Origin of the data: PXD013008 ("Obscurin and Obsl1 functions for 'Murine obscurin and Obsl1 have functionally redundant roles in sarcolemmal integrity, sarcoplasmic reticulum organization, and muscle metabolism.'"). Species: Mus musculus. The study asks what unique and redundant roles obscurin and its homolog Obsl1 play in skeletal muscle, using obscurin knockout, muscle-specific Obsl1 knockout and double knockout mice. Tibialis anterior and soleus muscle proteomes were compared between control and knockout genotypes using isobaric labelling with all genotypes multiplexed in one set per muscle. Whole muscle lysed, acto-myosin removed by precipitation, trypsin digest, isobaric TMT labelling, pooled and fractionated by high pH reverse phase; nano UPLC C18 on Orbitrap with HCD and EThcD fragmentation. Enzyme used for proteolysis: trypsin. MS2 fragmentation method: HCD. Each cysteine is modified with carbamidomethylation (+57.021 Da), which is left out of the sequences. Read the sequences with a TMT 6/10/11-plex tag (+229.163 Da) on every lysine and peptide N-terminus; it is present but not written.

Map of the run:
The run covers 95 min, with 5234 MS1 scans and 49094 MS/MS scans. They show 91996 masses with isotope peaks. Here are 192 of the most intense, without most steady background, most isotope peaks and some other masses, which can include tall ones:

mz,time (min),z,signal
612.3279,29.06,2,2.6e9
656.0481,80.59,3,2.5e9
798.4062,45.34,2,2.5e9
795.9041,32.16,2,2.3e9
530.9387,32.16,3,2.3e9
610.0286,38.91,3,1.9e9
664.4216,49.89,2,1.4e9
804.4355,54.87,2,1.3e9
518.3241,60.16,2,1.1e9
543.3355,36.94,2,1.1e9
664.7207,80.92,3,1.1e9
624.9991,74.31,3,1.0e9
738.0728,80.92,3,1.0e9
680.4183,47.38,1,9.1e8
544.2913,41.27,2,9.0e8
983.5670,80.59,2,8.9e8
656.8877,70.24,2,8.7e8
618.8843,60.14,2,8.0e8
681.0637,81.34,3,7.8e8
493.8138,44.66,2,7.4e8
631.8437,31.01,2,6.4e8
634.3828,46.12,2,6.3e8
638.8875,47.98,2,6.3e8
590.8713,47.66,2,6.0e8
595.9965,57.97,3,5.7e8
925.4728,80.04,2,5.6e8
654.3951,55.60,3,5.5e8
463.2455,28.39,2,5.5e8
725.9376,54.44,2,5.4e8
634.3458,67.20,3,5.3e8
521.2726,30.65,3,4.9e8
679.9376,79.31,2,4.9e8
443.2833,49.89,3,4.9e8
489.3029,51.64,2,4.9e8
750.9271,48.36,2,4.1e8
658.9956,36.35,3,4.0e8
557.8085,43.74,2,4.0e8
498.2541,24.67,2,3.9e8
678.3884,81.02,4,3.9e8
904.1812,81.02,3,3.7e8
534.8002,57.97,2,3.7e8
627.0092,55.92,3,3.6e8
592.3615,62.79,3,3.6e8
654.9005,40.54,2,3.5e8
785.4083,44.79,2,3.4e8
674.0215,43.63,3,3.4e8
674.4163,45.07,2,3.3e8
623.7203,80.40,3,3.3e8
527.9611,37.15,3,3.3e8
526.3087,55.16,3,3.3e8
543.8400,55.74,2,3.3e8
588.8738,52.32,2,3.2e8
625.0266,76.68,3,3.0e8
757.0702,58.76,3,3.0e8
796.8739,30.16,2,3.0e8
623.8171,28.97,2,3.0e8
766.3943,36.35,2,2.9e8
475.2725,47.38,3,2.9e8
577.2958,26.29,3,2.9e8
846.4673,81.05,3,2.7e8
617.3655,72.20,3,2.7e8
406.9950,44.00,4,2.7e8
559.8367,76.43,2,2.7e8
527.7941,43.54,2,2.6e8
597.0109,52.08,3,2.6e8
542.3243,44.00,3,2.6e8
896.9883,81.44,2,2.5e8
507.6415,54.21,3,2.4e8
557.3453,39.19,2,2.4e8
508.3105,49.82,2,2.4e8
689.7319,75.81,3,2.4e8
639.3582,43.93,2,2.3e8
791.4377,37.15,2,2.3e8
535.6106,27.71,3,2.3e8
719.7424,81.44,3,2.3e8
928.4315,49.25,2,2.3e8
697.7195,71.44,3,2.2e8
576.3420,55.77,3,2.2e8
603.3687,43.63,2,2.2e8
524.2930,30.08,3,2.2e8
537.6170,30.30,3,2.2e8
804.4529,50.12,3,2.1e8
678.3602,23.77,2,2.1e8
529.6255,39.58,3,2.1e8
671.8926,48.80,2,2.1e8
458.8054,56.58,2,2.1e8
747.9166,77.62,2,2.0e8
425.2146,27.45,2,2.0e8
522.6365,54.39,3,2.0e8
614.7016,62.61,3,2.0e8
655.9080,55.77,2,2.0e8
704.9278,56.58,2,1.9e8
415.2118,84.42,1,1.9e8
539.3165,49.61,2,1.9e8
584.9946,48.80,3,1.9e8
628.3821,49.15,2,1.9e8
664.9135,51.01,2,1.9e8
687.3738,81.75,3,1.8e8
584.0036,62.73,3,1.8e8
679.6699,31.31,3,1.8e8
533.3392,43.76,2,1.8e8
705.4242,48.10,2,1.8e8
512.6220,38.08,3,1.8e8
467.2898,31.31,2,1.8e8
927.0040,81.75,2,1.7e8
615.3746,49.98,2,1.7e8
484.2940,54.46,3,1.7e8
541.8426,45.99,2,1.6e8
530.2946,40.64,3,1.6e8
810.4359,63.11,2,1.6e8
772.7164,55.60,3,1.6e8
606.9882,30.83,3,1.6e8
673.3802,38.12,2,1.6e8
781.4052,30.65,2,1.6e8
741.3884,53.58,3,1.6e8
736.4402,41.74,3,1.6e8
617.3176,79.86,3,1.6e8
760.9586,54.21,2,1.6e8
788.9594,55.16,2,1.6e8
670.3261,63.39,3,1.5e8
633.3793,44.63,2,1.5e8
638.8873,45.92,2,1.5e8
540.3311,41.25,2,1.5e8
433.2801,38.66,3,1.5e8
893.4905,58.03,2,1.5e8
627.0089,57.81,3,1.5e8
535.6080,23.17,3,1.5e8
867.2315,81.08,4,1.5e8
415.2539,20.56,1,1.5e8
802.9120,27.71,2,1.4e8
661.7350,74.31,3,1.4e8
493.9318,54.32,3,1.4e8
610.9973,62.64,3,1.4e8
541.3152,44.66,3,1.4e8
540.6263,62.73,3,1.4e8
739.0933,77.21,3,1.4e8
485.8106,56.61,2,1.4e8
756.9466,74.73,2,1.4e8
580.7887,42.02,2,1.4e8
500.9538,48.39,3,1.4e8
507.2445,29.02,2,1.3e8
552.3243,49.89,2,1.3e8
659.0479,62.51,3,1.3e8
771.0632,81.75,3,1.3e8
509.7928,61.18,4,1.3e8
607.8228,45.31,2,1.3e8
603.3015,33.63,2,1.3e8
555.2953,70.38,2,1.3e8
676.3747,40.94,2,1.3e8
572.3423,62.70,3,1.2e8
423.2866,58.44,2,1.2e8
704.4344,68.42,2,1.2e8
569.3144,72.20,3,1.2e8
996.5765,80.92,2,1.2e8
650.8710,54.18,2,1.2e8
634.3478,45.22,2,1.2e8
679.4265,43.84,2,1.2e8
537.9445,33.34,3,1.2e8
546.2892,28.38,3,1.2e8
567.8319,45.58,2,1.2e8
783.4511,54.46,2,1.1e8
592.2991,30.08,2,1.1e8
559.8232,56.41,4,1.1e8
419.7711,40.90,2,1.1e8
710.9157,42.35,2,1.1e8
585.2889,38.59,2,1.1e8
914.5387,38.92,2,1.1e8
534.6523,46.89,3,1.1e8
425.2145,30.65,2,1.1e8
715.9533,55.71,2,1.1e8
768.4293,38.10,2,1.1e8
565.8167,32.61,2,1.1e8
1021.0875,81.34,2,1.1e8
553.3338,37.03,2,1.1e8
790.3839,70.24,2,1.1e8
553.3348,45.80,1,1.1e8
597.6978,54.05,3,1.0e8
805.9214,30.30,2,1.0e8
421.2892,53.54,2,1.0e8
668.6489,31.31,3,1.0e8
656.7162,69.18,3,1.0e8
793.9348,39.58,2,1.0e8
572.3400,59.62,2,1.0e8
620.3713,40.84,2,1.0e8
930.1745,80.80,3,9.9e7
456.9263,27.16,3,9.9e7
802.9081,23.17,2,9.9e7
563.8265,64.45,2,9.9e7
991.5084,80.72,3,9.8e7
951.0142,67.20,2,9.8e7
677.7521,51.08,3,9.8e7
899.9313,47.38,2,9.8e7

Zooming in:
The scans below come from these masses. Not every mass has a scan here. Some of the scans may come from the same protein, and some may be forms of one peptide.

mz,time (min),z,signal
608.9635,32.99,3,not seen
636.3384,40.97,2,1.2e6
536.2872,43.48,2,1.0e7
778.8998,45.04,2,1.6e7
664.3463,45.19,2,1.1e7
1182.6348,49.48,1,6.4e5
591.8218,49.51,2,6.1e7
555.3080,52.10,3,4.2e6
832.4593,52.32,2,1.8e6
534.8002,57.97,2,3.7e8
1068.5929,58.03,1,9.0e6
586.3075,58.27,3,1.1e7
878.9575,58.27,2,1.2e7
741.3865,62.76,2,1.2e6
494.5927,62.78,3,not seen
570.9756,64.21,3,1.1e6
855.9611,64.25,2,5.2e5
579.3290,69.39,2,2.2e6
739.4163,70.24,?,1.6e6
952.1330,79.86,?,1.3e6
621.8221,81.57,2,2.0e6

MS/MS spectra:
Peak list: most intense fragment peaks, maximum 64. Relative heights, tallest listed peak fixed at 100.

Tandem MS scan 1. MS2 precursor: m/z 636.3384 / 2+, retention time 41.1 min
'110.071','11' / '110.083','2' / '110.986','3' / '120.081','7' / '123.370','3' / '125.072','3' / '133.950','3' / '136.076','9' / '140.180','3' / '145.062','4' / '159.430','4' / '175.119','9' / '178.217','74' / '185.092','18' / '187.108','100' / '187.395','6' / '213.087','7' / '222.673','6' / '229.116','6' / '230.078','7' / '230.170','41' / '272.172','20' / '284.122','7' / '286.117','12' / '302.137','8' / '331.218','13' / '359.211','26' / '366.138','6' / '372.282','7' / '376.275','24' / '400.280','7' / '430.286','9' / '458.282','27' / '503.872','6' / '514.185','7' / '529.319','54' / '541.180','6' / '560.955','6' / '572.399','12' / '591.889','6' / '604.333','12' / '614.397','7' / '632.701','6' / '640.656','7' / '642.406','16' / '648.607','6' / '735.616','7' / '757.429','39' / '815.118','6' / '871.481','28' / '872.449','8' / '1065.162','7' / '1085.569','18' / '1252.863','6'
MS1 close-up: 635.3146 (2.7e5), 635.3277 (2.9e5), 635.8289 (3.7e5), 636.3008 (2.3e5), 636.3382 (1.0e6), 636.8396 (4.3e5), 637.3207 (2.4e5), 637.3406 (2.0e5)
Top hit: EVALDNVDPA [99%]
Fragment assignments: 185.09 -> internal DP-CO | 187.11 -> y2 | 213.09 -> internal DP | 230.08 -> internal DN | 230.17 -> tag ion | 284.12 -> y3-H2O | 302.14 -> y3 | 331.22 -> a1 | 359.21 -> b1 | 430.29 -> a2 | 458.28 -> b2 | 529.32 -> b3 | 642.41 -> b4 | 757.43 -> b5 | 871.48 -> b6 | 1085.57 -> b8

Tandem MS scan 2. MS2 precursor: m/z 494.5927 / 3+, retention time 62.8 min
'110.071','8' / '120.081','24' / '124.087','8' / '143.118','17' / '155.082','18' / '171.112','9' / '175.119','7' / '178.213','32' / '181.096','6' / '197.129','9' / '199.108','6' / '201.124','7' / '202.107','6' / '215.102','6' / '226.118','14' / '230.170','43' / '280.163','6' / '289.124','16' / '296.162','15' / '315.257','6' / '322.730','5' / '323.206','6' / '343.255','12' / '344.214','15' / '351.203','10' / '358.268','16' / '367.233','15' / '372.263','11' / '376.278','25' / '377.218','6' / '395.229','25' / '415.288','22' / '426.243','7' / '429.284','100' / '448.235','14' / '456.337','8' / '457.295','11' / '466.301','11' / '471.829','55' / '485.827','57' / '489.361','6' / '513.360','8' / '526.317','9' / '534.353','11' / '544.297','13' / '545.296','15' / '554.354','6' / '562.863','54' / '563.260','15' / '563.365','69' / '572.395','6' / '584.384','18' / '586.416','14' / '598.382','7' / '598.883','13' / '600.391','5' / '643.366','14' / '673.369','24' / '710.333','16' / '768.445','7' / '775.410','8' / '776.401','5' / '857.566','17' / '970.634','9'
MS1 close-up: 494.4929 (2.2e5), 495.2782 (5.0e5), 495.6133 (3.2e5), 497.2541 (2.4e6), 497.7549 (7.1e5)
Top hit: NLSEVFDCIR [90%]
Fragment assignments: 120.08 -> Imm-F | 175.12 -> y1 | 230.17 -> tag ion | 344.21 -> b1 | 448.24 -> y3 | 457.30 -> b2 | 526.32 -> b3-H2O | 563.26 -> y4 | 673.37 -> b4 | 710.33 -> y5

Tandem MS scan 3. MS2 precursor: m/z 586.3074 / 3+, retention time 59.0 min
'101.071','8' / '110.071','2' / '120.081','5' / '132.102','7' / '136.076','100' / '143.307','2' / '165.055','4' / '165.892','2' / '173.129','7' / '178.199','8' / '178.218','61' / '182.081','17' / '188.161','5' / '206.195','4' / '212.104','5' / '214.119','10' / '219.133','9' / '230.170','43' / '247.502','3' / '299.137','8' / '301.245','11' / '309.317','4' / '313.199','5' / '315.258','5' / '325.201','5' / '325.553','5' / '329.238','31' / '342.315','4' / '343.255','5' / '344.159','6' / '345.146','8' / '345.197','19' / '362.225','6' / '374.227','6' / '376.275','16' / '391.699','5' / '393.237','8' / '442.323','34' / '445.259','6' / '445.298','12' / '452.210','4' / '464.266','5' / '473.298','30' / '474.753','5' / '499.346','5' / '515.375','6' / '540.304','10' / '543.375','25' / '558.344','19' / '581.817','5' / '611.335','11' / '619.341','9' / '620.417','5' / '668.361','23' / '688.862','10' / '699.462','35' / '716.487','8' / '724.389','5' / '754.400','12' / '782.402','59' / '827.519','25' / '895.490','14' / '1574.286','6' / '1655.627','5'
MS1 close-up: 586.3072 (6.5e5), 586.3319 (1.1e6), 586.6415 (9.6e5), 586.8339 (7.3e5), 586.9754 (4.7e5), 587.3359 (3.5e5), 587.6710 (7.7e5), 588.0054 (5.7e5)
Top hit: YFAGNLASGGAAGATSL [99%]
Fragment assignments: 120.08 -> Imm-F | 132.10 -> y1 | 136.08 -> Imm-Y | 219.13 -> y2 | 230.17 -> tag ion | 393.24 -> b1 | 540.30 -> b2 | 611.34 -> b3 | 668.36 -> b4 | 782.40 -> b5 | 895.49 -> b6

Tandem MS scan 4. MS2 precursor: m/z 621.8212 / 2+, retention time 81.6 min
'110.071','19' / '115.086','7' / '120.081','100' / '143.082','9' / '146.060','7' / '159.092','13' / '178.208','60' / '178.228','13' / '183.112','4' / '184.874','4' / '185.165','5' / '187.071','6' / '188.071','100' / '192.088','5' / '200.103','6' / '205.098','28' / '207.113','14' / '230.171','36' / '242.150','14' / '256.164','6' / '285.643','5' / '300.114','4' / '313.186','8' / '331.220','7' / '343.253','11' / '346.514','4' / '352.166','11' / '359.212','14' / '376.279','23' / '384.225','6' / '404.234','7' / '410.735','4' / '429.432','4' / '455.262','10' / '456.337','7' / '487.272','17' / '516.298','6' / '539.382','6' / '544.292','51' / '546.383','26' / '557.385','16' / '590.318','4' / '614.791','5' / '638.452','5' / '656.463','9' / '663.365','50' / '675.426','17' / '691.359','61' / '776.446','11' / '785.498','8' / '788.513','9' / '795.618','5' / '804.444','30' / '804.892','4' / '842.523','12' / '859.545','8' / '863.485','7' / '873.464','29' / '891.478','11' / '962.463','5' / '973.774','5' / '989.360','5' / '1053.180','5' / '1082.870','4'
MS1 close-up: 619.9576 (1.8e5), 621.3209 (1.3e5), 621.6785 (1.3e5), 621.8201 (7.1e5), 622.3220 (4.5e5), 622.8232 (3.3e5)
Top hit: EQGFLSFW [99%]
Fragment assignments: 120.08 -> Imm-F | 159.09 -> Imm-W | 205.10 -> y1 | 230.17 -> tag ion | 331.22 -> a1 | 352.17 -> y2 | 359.21 -> b1 | 487.27 -> b2 | 516.30 -> a3 | 544.29 -> b3 | 663.37 -> a4 | 691.36 -> b4 | 776.45 -> a5 | 804.44 -> b5 | 863.49 -> a6 | 873.46 -> b6-H2O | 891.48 -> b6

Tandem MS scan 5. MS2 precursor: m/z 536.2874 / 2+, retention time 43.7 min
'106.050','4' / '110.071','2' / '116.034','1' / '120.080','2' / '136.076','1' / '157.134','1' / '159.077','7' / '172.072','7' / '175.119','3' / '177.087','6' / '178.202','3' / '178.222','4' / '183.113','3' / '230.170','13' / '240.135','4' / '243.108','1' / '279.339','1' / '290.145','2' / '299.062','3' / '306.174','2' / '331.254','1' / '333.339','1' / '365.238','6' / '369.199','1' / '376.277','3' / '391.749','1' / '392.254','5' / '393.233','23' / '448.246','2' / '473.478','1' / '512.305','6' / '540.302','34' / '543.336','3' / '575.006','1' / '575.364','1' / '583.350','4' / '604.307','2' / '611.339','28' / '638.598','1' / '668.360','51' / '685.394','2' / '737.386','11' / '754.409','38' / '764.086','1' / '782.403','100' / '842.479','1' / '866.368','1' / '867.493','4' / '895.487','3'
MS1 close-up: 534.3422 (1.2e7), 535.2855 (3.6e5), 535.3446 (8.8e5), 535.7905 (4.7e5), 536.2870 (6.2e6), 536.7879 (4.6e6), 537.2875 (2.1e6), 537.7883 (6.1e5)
Relative to scan 3, this peptide measures about 685.34 Da lighter. Recurring here: that scan's b1, b2, b3, b4, b5 and b6.
Top hit: YFAGNLAS [99%]
Fragment assignments: 106.05 -> y1 | 120.08 -> Imm-F | 136.08 -> Imm-Y | 159.08 -> y2-H2O | 172.07 -> internal GN | 177.09 -> y2 | 230.17 -> tag ion | 243.11 -> internal AGN | 365.24 -> a1 | 393.23 -> b1 | 512.31 -> a2 | 540.30 -> b2 | 583.35 -> a3 | 611.34 -> b3 | 668.36 -> b4 | 754.41 -> a5 | 782.40 -> b5 | 867.49 -> a6 | 895.49 -> b6

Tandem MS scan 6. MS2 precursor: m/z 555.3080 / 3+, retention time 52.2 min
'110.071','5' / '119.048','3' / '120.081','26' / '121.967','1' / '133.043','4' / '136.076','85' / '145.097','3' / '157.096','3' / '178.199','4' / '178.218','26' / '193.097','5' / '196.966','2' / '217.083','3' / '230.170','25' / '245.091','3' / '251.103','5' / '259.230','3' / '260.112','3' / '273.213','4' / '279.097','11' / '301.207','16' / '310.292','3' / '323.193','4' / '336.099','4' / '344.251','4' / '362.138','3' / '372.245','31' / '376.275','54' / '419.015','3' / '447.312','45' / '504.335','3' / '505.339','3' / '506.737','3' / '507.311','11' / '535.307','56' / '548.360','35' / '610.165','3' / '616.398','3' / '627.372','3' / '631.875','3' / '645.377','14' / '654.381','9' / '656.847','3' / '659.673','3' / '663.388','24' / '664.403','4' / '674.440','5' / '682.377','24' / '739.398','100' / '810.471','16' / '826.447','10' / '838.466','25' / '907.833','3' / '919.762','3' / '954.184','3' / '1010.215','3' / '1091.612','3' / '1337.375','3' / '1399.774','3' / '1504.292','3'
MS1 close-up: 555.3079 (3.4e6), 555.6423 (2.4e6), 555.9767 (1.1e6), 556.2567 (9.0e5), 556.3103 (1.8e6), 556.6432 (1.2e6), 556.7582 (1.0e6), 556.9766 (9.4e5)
Top hit: AAYFGVYDTAK [99%]
Fragment assignments: 120.08 -> Imm-F | 136.08 -> Imm-Y | 157.10 -> internal GV | 217.08 -> internal DT | 230.17 -> tag ion | 251.10 -> internal YD-CO | 273.21 -> a1 | 279.10 -> internal YD | 301.21 -> b1 | 323.19 -> y4-H2O²⁺ | 344.25 -> a2 | 372.25 -> b2 | 376.28 -> y1 | 447.31 -> y2 | 507.31 -> a3 | 535.31 -> b3 | 548.36 -> y3 | 645.38 -> y4-H2O | 654.38 -> a4 | 663.39 -> y4 | 682.38 -> b4 | 739.40 -> b5 | 810.47 -> a6 | 826.45 -> y5 | 838.47 -> b6

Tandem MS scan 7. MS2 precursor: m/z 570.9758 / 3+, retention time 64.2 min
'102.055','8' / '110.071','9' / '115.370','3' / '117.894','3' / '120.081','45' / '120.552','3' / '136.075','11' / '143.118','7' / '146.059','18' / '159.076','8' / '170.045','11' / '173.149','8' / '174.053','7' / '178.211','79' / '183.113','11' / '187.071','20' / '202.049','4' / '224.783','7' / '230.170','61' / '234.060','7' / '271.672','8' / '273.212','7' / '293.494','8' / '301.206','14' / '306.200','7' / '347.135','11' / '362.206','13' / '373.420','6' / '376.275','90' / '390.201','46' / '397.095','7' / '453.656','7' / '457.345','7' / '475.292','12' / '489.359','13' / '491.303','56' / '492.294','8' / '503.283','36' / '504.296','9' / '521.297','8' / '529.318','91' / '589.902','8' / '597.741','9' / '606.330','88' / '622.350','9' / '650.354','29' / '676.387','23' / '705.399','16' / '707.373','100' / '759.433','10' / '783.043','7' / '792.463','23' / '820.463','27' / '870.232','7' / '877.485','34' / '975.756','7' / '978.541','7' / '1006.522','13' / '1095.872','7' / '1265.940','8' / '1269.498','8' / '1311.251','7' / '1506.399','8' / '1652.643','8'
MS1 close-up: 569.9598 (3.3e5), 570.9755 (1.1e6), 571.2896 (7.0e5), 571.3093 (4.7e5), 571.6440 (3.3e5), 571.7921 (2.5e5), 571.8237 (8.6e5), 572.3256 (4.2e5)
Top hit: CLFGLGEVDDK [99%]
Fragment assignments: 102.06 -> Imm-E | 120.08 -> Imm-F | 159.08 -> internal GE-CO | 187.07 -> internal GE | 230.17 -> tag ion | 362.21 -> a1 | 376.28 -> y1 | 390.20 -> b1 | 475.29 -> a2 | 491.30 -> y2 | 503.28 -> b2 | 606.33 -> y3 | 650.35 -> b3 | 705.40 -> y4 | 707.37 -> b4 | 792.46 -> a5 | 820.46 -> b5 | 877.49 -> b6 | 1006.52 -> b7

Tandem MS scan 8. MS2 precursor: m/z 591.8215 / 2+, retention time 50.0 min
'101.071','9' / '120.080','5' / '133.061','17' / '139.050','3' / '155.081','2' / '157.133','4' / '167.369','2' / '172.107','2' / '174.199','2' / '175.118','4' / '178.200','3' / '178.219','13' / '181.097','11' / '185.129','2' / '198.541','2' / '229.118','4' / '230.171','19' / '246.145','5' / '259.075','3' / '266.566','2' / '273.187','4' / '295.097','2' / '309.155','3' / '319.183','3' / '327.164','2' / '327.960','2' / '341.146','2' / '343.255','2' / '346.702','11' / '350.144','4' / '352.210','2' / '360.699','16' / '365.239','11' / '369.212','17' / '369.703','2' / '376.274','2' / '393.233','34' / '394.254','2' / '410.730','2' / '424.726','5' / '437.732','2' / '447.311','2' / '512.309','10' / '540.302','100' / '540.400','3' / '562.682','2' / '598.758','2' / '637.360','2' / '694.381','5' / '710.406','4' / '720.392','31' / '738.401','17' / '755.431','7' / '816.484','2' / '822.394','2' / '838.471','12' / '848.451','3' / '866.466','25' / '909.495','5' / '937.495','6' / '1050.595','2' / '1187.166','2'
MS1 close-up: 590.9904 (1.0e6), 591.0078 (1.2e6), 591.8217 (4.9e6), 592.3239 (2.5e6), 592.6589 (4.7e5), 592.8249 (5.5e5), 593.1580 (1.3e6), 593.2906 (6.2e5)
Top hit: YFPTQALN [99%]
Fragment assignments: 101.07 -> Imm-Q | 120.08 -> Imm-F | 133.06 -> y1 | 157.13 -> internal AL-CO | 185.13 -> internal AL | 229.12 -> y2-NH3 | 230.17 -> tag ion | 246.15 -> y2 | 309.16 -> internal PTQ-H2O | 327.16 -> internal PTQ | 365.24 -> a1 | 393.23 -> b1 | 512.31 -> a2 | 540.30 -> b2 | 637.36 -> b3 | 710.41 -> a4 | 720.39 -> b4-H2O | 738.40 -> b4 | 838.47 -> a5 | 848.45 -> b5-H2O | 866.47 -> b5 | 937.50 -> b6 | 1050.60 -> b7

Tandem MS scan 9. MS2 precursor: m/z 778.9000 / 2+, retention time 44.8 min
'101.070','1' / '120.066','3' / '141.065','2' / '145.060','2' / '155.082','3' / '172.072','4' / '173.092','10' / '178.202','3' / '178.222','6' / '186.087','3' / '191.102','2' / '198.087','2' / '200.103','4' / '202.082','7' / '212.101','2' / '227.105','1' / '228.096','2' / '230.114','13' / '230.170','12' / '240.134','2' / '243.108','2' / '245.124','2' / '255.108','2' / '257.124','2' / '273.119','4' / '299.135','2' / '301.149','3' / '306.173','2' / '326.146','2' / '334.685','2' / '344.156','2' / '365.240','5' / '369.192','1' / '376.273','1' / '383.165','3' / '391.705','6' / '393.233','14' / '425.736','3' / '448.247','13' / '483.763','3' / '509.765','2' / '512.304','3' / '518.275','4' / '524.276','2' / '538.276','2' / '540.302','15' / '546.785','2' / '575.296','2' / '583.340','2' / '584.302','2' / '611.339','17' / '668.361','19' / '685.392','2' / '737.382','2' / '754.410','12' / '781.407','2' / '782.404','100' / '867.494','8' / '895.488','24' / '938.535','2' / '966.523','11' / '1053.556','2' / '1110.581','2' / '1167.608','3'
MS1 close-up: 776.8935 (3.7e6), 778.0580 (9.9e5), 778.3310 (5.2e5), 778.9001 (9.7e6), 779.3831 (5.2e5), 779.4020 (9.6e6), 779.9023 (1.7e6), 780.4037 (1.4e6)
Relative to scan 3, this peptide measures about 200.11 Da lighter. Shared peaks include scan 3's b1, b2, b3, b4, b5 and b6.
Top hit: YFAGNLASGGAAGAT [99%]
Fragment assignments: 120.07 -> y1 | 145.06 -> internal SG | 172.07 -> internal GN | 173.09 -> y2-H2O | 186.09 -> internal GGA | 191.10 -> y2 | 200.10 -> internal GAA | 202.08 -> internal SGG | 230.11 -> y3-H2O | 230.17 -> tag ion | 243.11 -> internal AGN | 257.12 -> internal GGAA | 273.12 -> internal ASGG | 301.15 -> y4-H2O | 365.24 -> a1 | 393.23 -> b1 | 512.30 -> a2 | 540.30 -> b2 | 583.34 -> a3 | 611.34 -> b3 | 668.36 -> b4 | 754.41 -> a5 | 782.40 -> b5 | 867.49 -> a6 | 895.49 -> b6 | 938.54 -> a7 | 966.52 -> b7 | 1053.56 -> b8 | 1110.58 -> b9 | 1167.61 -> b10

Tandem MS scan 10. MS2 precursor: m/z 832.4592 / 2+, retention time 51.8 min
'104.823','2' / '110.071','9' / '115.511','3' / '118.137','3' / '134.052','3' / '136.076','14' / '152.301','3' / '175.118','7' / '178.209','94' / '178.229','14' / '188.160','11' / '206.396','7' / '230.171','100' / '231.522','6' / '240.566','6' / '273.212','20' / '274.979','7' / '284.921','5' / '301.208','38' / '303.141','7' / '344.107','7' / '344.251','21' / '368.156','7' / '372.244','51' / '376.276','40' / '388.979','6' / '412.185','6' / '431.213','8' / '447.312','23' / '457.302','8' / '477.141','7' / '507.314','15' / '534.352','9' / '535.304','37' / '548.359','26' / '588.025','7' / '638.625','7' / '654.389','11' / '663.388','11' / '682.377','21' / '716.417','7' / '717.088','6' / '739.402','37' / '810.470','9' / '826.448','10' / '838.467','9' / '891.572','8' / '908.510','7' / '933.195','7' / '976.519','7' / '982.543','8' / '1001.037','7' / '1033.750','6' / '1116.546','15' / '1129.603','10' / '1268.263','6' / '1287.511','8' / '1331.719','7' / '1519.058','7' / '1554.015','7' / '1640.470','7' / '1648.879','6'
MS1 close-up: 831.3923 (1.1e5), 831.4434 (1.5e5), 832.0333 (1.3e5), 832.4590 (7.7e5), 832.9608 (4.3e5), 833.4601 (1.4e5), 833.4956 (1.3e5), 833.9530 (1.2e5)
Same neutral mass as scan 6, in a different charge state and at about the same time. Recurring here: that scan's b4, b5, b6, y1, y2, y3, y4 and y5.
Top hit: AAYFGVYDTAK [99%]
Fragment assignments: 136.08 -> Imm-Y | 230.17 -> tag ion | 273.21 -> a1 | 301.21 -> b1 | 344.25 -> a2 | 372.24 -> b2 | 376.28 -> y1 | 447.31 -> y2 | 507.31 -> a3 | 535.30 -> b3 | 548.36 -> y3 | 663.39 -> y4 | 682.38 -> b4 | 739.40 -> b5 | 810.47 -> a6 | 826.45 -> y5 | 838.47 -> b6 | 982.54 -> y7 | 1116.55 -> b8 | 1129.60 -> y8

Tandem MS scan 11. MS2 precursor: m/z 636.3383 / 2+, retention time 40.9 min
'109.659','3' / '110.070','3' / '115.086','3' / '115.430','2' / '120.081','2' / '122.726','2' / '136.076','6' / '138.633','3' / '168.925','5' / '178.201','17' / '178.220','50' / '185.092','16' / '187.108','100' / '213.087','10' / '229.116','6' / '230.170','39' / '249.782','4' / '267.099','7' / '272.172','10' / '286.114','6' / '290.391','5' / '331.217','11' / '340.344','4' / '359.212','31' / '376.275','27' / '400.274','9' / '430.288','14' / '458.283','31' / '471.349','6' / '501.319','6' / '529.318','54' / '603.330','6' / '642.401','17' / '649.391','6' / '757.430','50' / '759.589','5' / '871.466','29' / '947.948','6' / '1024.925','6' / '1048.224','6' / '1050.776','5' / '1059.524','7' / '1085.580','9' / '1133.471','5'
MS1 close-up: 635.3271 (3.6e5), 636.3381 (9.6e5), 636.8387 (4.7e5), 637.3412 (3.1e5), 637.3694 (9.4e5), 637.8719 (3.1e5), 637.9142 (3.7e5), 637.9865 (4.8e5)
The same precursor as scan 1 and at about the same time. Shared peaks include that scan's b1, b2, b3, b4, b5, b6, b8 and y2.
Top hit: EVALDNVDPA [99%]
Fragment assignments: 185.09 -> internal DP-CO | 187.11 -> y2 | 213.09 -> internal DP | 230.17 -> tag ion | 331.22 -> a1 | 359.21 -> b1 | 430.29 -> a2 | 458.28 -> b2 | 501.32 -> a3 | 529.32 -> b3 | 642.40 -> b4 | 757.43 -> b5 | 871.47 -> b6 | 1085.58 -> b8

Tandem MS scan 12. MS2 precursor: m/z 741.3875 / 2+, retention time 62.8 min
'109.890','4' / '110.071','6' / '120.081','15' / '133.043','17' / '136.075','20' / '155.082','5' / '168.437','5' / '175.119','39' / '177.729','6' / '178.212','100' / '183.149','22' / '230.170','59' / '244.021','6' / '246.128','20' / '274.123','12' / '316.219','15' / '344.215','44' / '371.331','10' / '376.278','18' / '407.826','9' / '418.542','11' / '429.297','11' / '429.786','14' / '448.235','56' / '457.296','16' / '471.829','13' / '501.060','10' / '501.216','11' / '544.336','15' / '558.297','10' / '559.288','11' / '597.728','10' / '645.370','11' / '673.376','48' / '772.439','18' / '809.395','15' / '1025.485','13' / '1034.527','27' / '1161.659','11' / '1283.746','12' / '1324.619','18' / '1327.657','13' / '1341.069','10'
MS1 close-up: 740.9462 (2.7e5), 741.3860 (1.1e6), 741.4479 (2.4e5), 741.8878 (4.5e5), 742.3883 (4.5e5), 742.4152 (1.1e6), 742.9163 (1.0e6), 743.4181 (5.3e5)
The same neutral mass as scan 2, in a different charge state and at about the same time. Recurring here: scan 2's b1, b2, b4, y1 and y3.
Top hit: NLSEVFDCIR [99%]
Fragment assignments: 120.08 -> Imm-F | 133.04 -> Imm-C(cam) | 175.12 -> y1 | 230.17 -> tag ion | 246.13 -> internal CI-CO | 274.12 -> internal CI | 316.22 -> a1 | 344.22 -> b1 | 429.30 -> a2 | 448.24 -> y3 | 457.30 -> b2 | 544.34 -> b3 | 673.38 -> b4 | 772.44 -> b5 | 809.40 -> y6 | 1025.49 -> y8 | 1034.53 -> b7

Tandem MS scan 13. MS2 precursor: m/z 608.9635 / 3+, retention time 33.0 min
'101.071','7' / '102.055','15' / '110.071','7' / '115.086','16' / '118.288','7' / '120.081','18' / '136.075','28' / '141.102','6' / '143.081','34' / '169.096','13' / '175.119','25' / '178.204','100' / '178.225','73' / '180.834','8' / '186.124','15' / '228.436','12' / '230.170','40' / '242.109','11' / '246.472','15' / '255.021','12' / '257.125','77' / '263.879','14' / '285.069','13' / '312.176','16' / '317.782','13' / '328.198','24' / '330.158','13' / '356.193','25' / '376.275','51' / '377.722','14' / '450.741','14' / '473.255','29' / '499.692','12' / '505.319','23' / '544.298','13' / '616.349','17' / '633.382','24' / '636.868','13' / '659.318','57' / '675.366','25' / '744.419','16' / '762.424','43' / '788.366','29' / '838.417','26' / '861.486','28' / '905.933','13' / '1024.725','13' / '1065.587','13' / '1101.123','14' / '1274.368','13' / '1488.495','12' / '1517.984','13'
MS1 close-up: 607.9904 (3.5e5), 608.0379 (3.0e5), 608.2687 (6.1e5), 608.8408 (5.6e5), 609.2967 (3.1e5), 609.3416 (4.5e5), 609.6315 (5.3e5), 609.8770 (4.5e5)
Top hit: DQADEAQYCQLVR [99%]
Fragment assignments: 101.07 -> Imm-Q | 102.06 -> Imm-E | 136.08 -> Imm-Y | 175.12 -> y1 | 230.17 -> tag ion | 473.26 -> b2 | 544.30 -> b3 | 659.32 -> b4 | 675.37 -> y5 | 788.37 -> b5 | 838.42 -> y6

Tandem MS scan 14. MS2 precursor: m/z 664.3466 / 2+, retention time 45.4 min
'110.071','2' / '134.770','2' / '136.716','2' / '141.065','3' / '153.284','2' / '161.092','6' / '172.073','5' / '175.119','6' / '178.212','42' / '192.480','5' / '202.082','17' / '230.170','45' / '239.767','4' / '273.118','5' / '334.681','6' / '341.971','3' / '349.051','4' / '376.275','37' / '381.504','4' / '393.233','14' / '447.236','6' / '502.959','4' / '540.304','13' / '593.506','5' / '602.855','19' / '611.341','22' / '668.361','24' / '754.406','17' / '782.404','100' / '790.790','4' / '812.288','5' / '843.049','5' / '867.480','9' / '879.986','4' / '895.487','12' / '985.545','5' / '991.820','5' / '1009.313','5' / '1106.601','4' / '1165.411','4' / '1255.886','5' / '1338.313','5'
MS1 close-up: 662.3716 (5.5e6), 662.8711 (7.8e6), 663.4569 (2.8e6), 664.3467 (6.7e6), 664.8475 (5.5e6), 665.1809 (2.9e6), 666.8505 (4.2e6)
Relative to scan 9, this peptide measures about 229.11 Da lighter. Recurring here: that scan's b1, b2, b3, b4, b5 and b6.
Top hit: YFAGNLASGGAA [99%]
Fragment assignments: 161.09 -> y2 | 202.08 -> internal SGG | 230.17 -> tag ion | 273.12 -> internal ASGG | 393.23 -> b1 | 540.30 -> b2 | 611.34 -> b3 | 668.36 -> b4 | 754.41 -> a5 | 782.40 -> b5 | 895.49 -> b6

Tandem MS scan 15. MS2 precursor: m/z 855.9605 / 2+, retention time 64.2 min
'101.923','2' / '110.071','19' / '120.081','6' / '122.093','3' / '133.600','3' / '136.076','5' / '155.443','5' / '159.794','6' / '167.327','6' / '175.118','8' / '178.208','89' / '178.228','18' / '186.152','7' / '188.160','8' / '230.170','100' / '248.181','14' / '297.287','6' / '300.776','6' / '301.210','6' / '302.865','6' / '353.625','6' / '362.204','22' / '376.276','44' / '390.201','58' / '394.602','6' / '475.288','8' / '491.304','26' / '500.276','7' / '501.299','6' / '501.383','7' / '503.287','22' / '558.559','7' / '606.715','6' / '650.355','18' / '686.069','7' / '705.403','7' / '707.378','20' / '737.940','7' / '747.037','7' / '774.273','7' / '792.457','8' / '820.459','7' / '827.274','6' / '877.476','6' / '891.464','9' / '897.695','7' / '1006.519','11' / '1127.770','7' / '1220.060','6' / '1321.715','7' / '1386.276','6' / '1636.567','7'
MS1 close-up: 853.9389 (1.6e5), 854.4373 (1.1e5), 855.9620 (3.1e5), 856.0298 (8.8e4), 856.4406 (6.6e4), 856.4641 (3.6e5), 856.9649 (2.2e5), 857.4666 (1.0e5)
Same neutral mass as scan 7, at another charge and at about the same time. Shared peaks include that scan's b3, b4, b5, b6, b7, y1, y2 and y4.
Top hit: CLFGLGEVDDK [99%]
Fragment assignments: 120.08 -> Imm-F | 230.17 -> tag ion | 362.20 -> a1 | 376.28 -> y1 | 390.20 -> b1 | 475.29 -> a2 | 491.30 -> y2 | 503.29 -> b2 | 650.36 -> b3 | 705.40 -> y4 | 707.38 -> b4 | 820.46 -> b5 | 877.48 -> b6 | 891.46 -> y6 | 1006.52 -> b7 | 1321.72 -> y10

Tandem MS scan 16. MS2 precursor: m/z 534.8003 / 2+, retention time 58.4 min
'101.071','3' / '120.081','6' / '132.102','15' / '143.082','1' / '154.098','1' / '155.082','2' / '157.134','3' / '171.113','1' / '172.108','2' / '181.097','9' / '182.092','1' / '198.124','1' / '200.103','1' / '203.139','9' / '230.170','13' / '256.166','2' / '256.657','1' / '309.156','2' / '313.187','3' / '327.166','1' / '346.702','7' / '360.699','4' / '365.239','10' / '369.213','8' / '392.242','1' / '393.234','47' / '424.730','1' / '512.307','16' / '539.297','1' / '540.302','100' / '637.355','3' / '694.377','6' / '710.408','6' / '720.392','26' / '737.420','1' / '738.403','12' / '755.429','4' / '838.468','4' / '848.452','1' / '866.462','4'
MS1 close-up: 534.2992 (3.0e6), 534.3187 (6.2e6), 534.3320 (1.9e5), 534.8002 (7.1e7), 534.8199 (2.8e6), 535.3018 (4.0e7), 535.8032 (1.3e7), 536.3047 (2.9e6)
Compared with scan 8, this peptide measures about 114.04 Da lighter. Shared peaks include that scan's b1, b2, b3, b4 and b5. Moved by the same mass: scan 8's y2 to 132.10 (y1 here).
Top hit: YFPTQAL [99%]
Fragment assignments: 101.07 -> Imm-Q | 120.08 -> Imm-F | 132.10 -> y1 | 172.11 -> internal QA-CO | 200.10 -> internal QA | 203.14 -> y2 | 230.17 -> tag ion | 309.16 -> internal PTQ-H2O | 313.19 -> y3-H2O | 327.17 -> internal PTQ | 365.24 -> a1 | 393.23 -> b1 | 512.31 -> a2 | 540.30 -> b2 | 637.36 -> b3 | 710.41 -> a4 | 720.39 -> b4-H2O | 738.40 -> b4 | 838.47 -> a5 | 848.45 -> b5-H2O | 866.46 -> b5

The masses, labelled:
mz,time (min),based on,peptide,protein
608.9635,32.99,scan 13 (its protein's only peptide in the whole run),DQADEAQYCQLVR,Bckdk (rests on one peptide)
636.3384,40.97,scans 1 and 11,EVALDNVDPA,Klhl41
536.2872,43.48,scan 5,YFAGNLAS,Slc25a4 (or a close relative)
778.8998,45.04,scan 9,YFAGNLASGGAAGAT,Slc25a4 (or a close relative)
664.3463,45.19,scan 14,YFAGNLASGGAA,Slc25a4 (or a close relative)
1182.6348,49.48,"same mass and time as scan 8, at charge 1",YFPTQALN,Slc25a4 (or a close relative)
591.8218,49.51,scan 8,YFPTQALN,Slc25a4 (or a close relative)
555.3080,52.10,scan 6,AAYFGVYDTAK,Slc25a4
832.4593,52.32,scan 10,AAYFGVYDTAK,Slc25a4
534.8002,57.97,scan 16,YFPTQAL,Slc25a4 (or a close relative)
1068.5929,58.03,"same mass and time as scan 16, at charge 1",YFPTQAL,Slc25a4 (or a close relative)
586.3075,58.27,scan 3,YFAGNLASGGAAGATSL,Slc25a4 (or a close relative)
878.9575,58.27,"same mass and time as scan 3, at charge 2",YFAGNLASGGAAGATSL,Slc25a4 (or a close relative)
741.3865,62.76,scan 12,NLSEVFDCIR,Klhl41
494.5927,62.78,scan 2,NLSEVFDCIR,Klhl41
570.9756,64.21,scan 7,CLFGLGEVDDK,Klhl41
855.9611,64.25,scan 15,CLFGLGEVDDK,Klhl41
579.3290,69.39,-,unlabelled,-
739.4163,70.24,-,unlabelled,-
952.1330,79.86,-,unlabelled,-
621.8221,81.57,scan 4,EQGFLSFW,Slc25a4

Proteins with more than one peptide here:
- Scans 1, 2, 7, 11, 12 and 15: 3 peptides of Kelch-like protein 41 (Klhl41, A2AUC9). These scans cover residues 73-82, 214-223 and 389-399 of its 606 residues.
- Scans 3, 4, 5, 6, 8, 9, 10, 14 and 16: 8 peptides of ADP/ATP translocase 1 (Slc25a4, P48962). These scans cover residues 64-71, 81-88, 112-128 and 189-199 of its 298 residues. 6 of the peptides could also come from a close relative.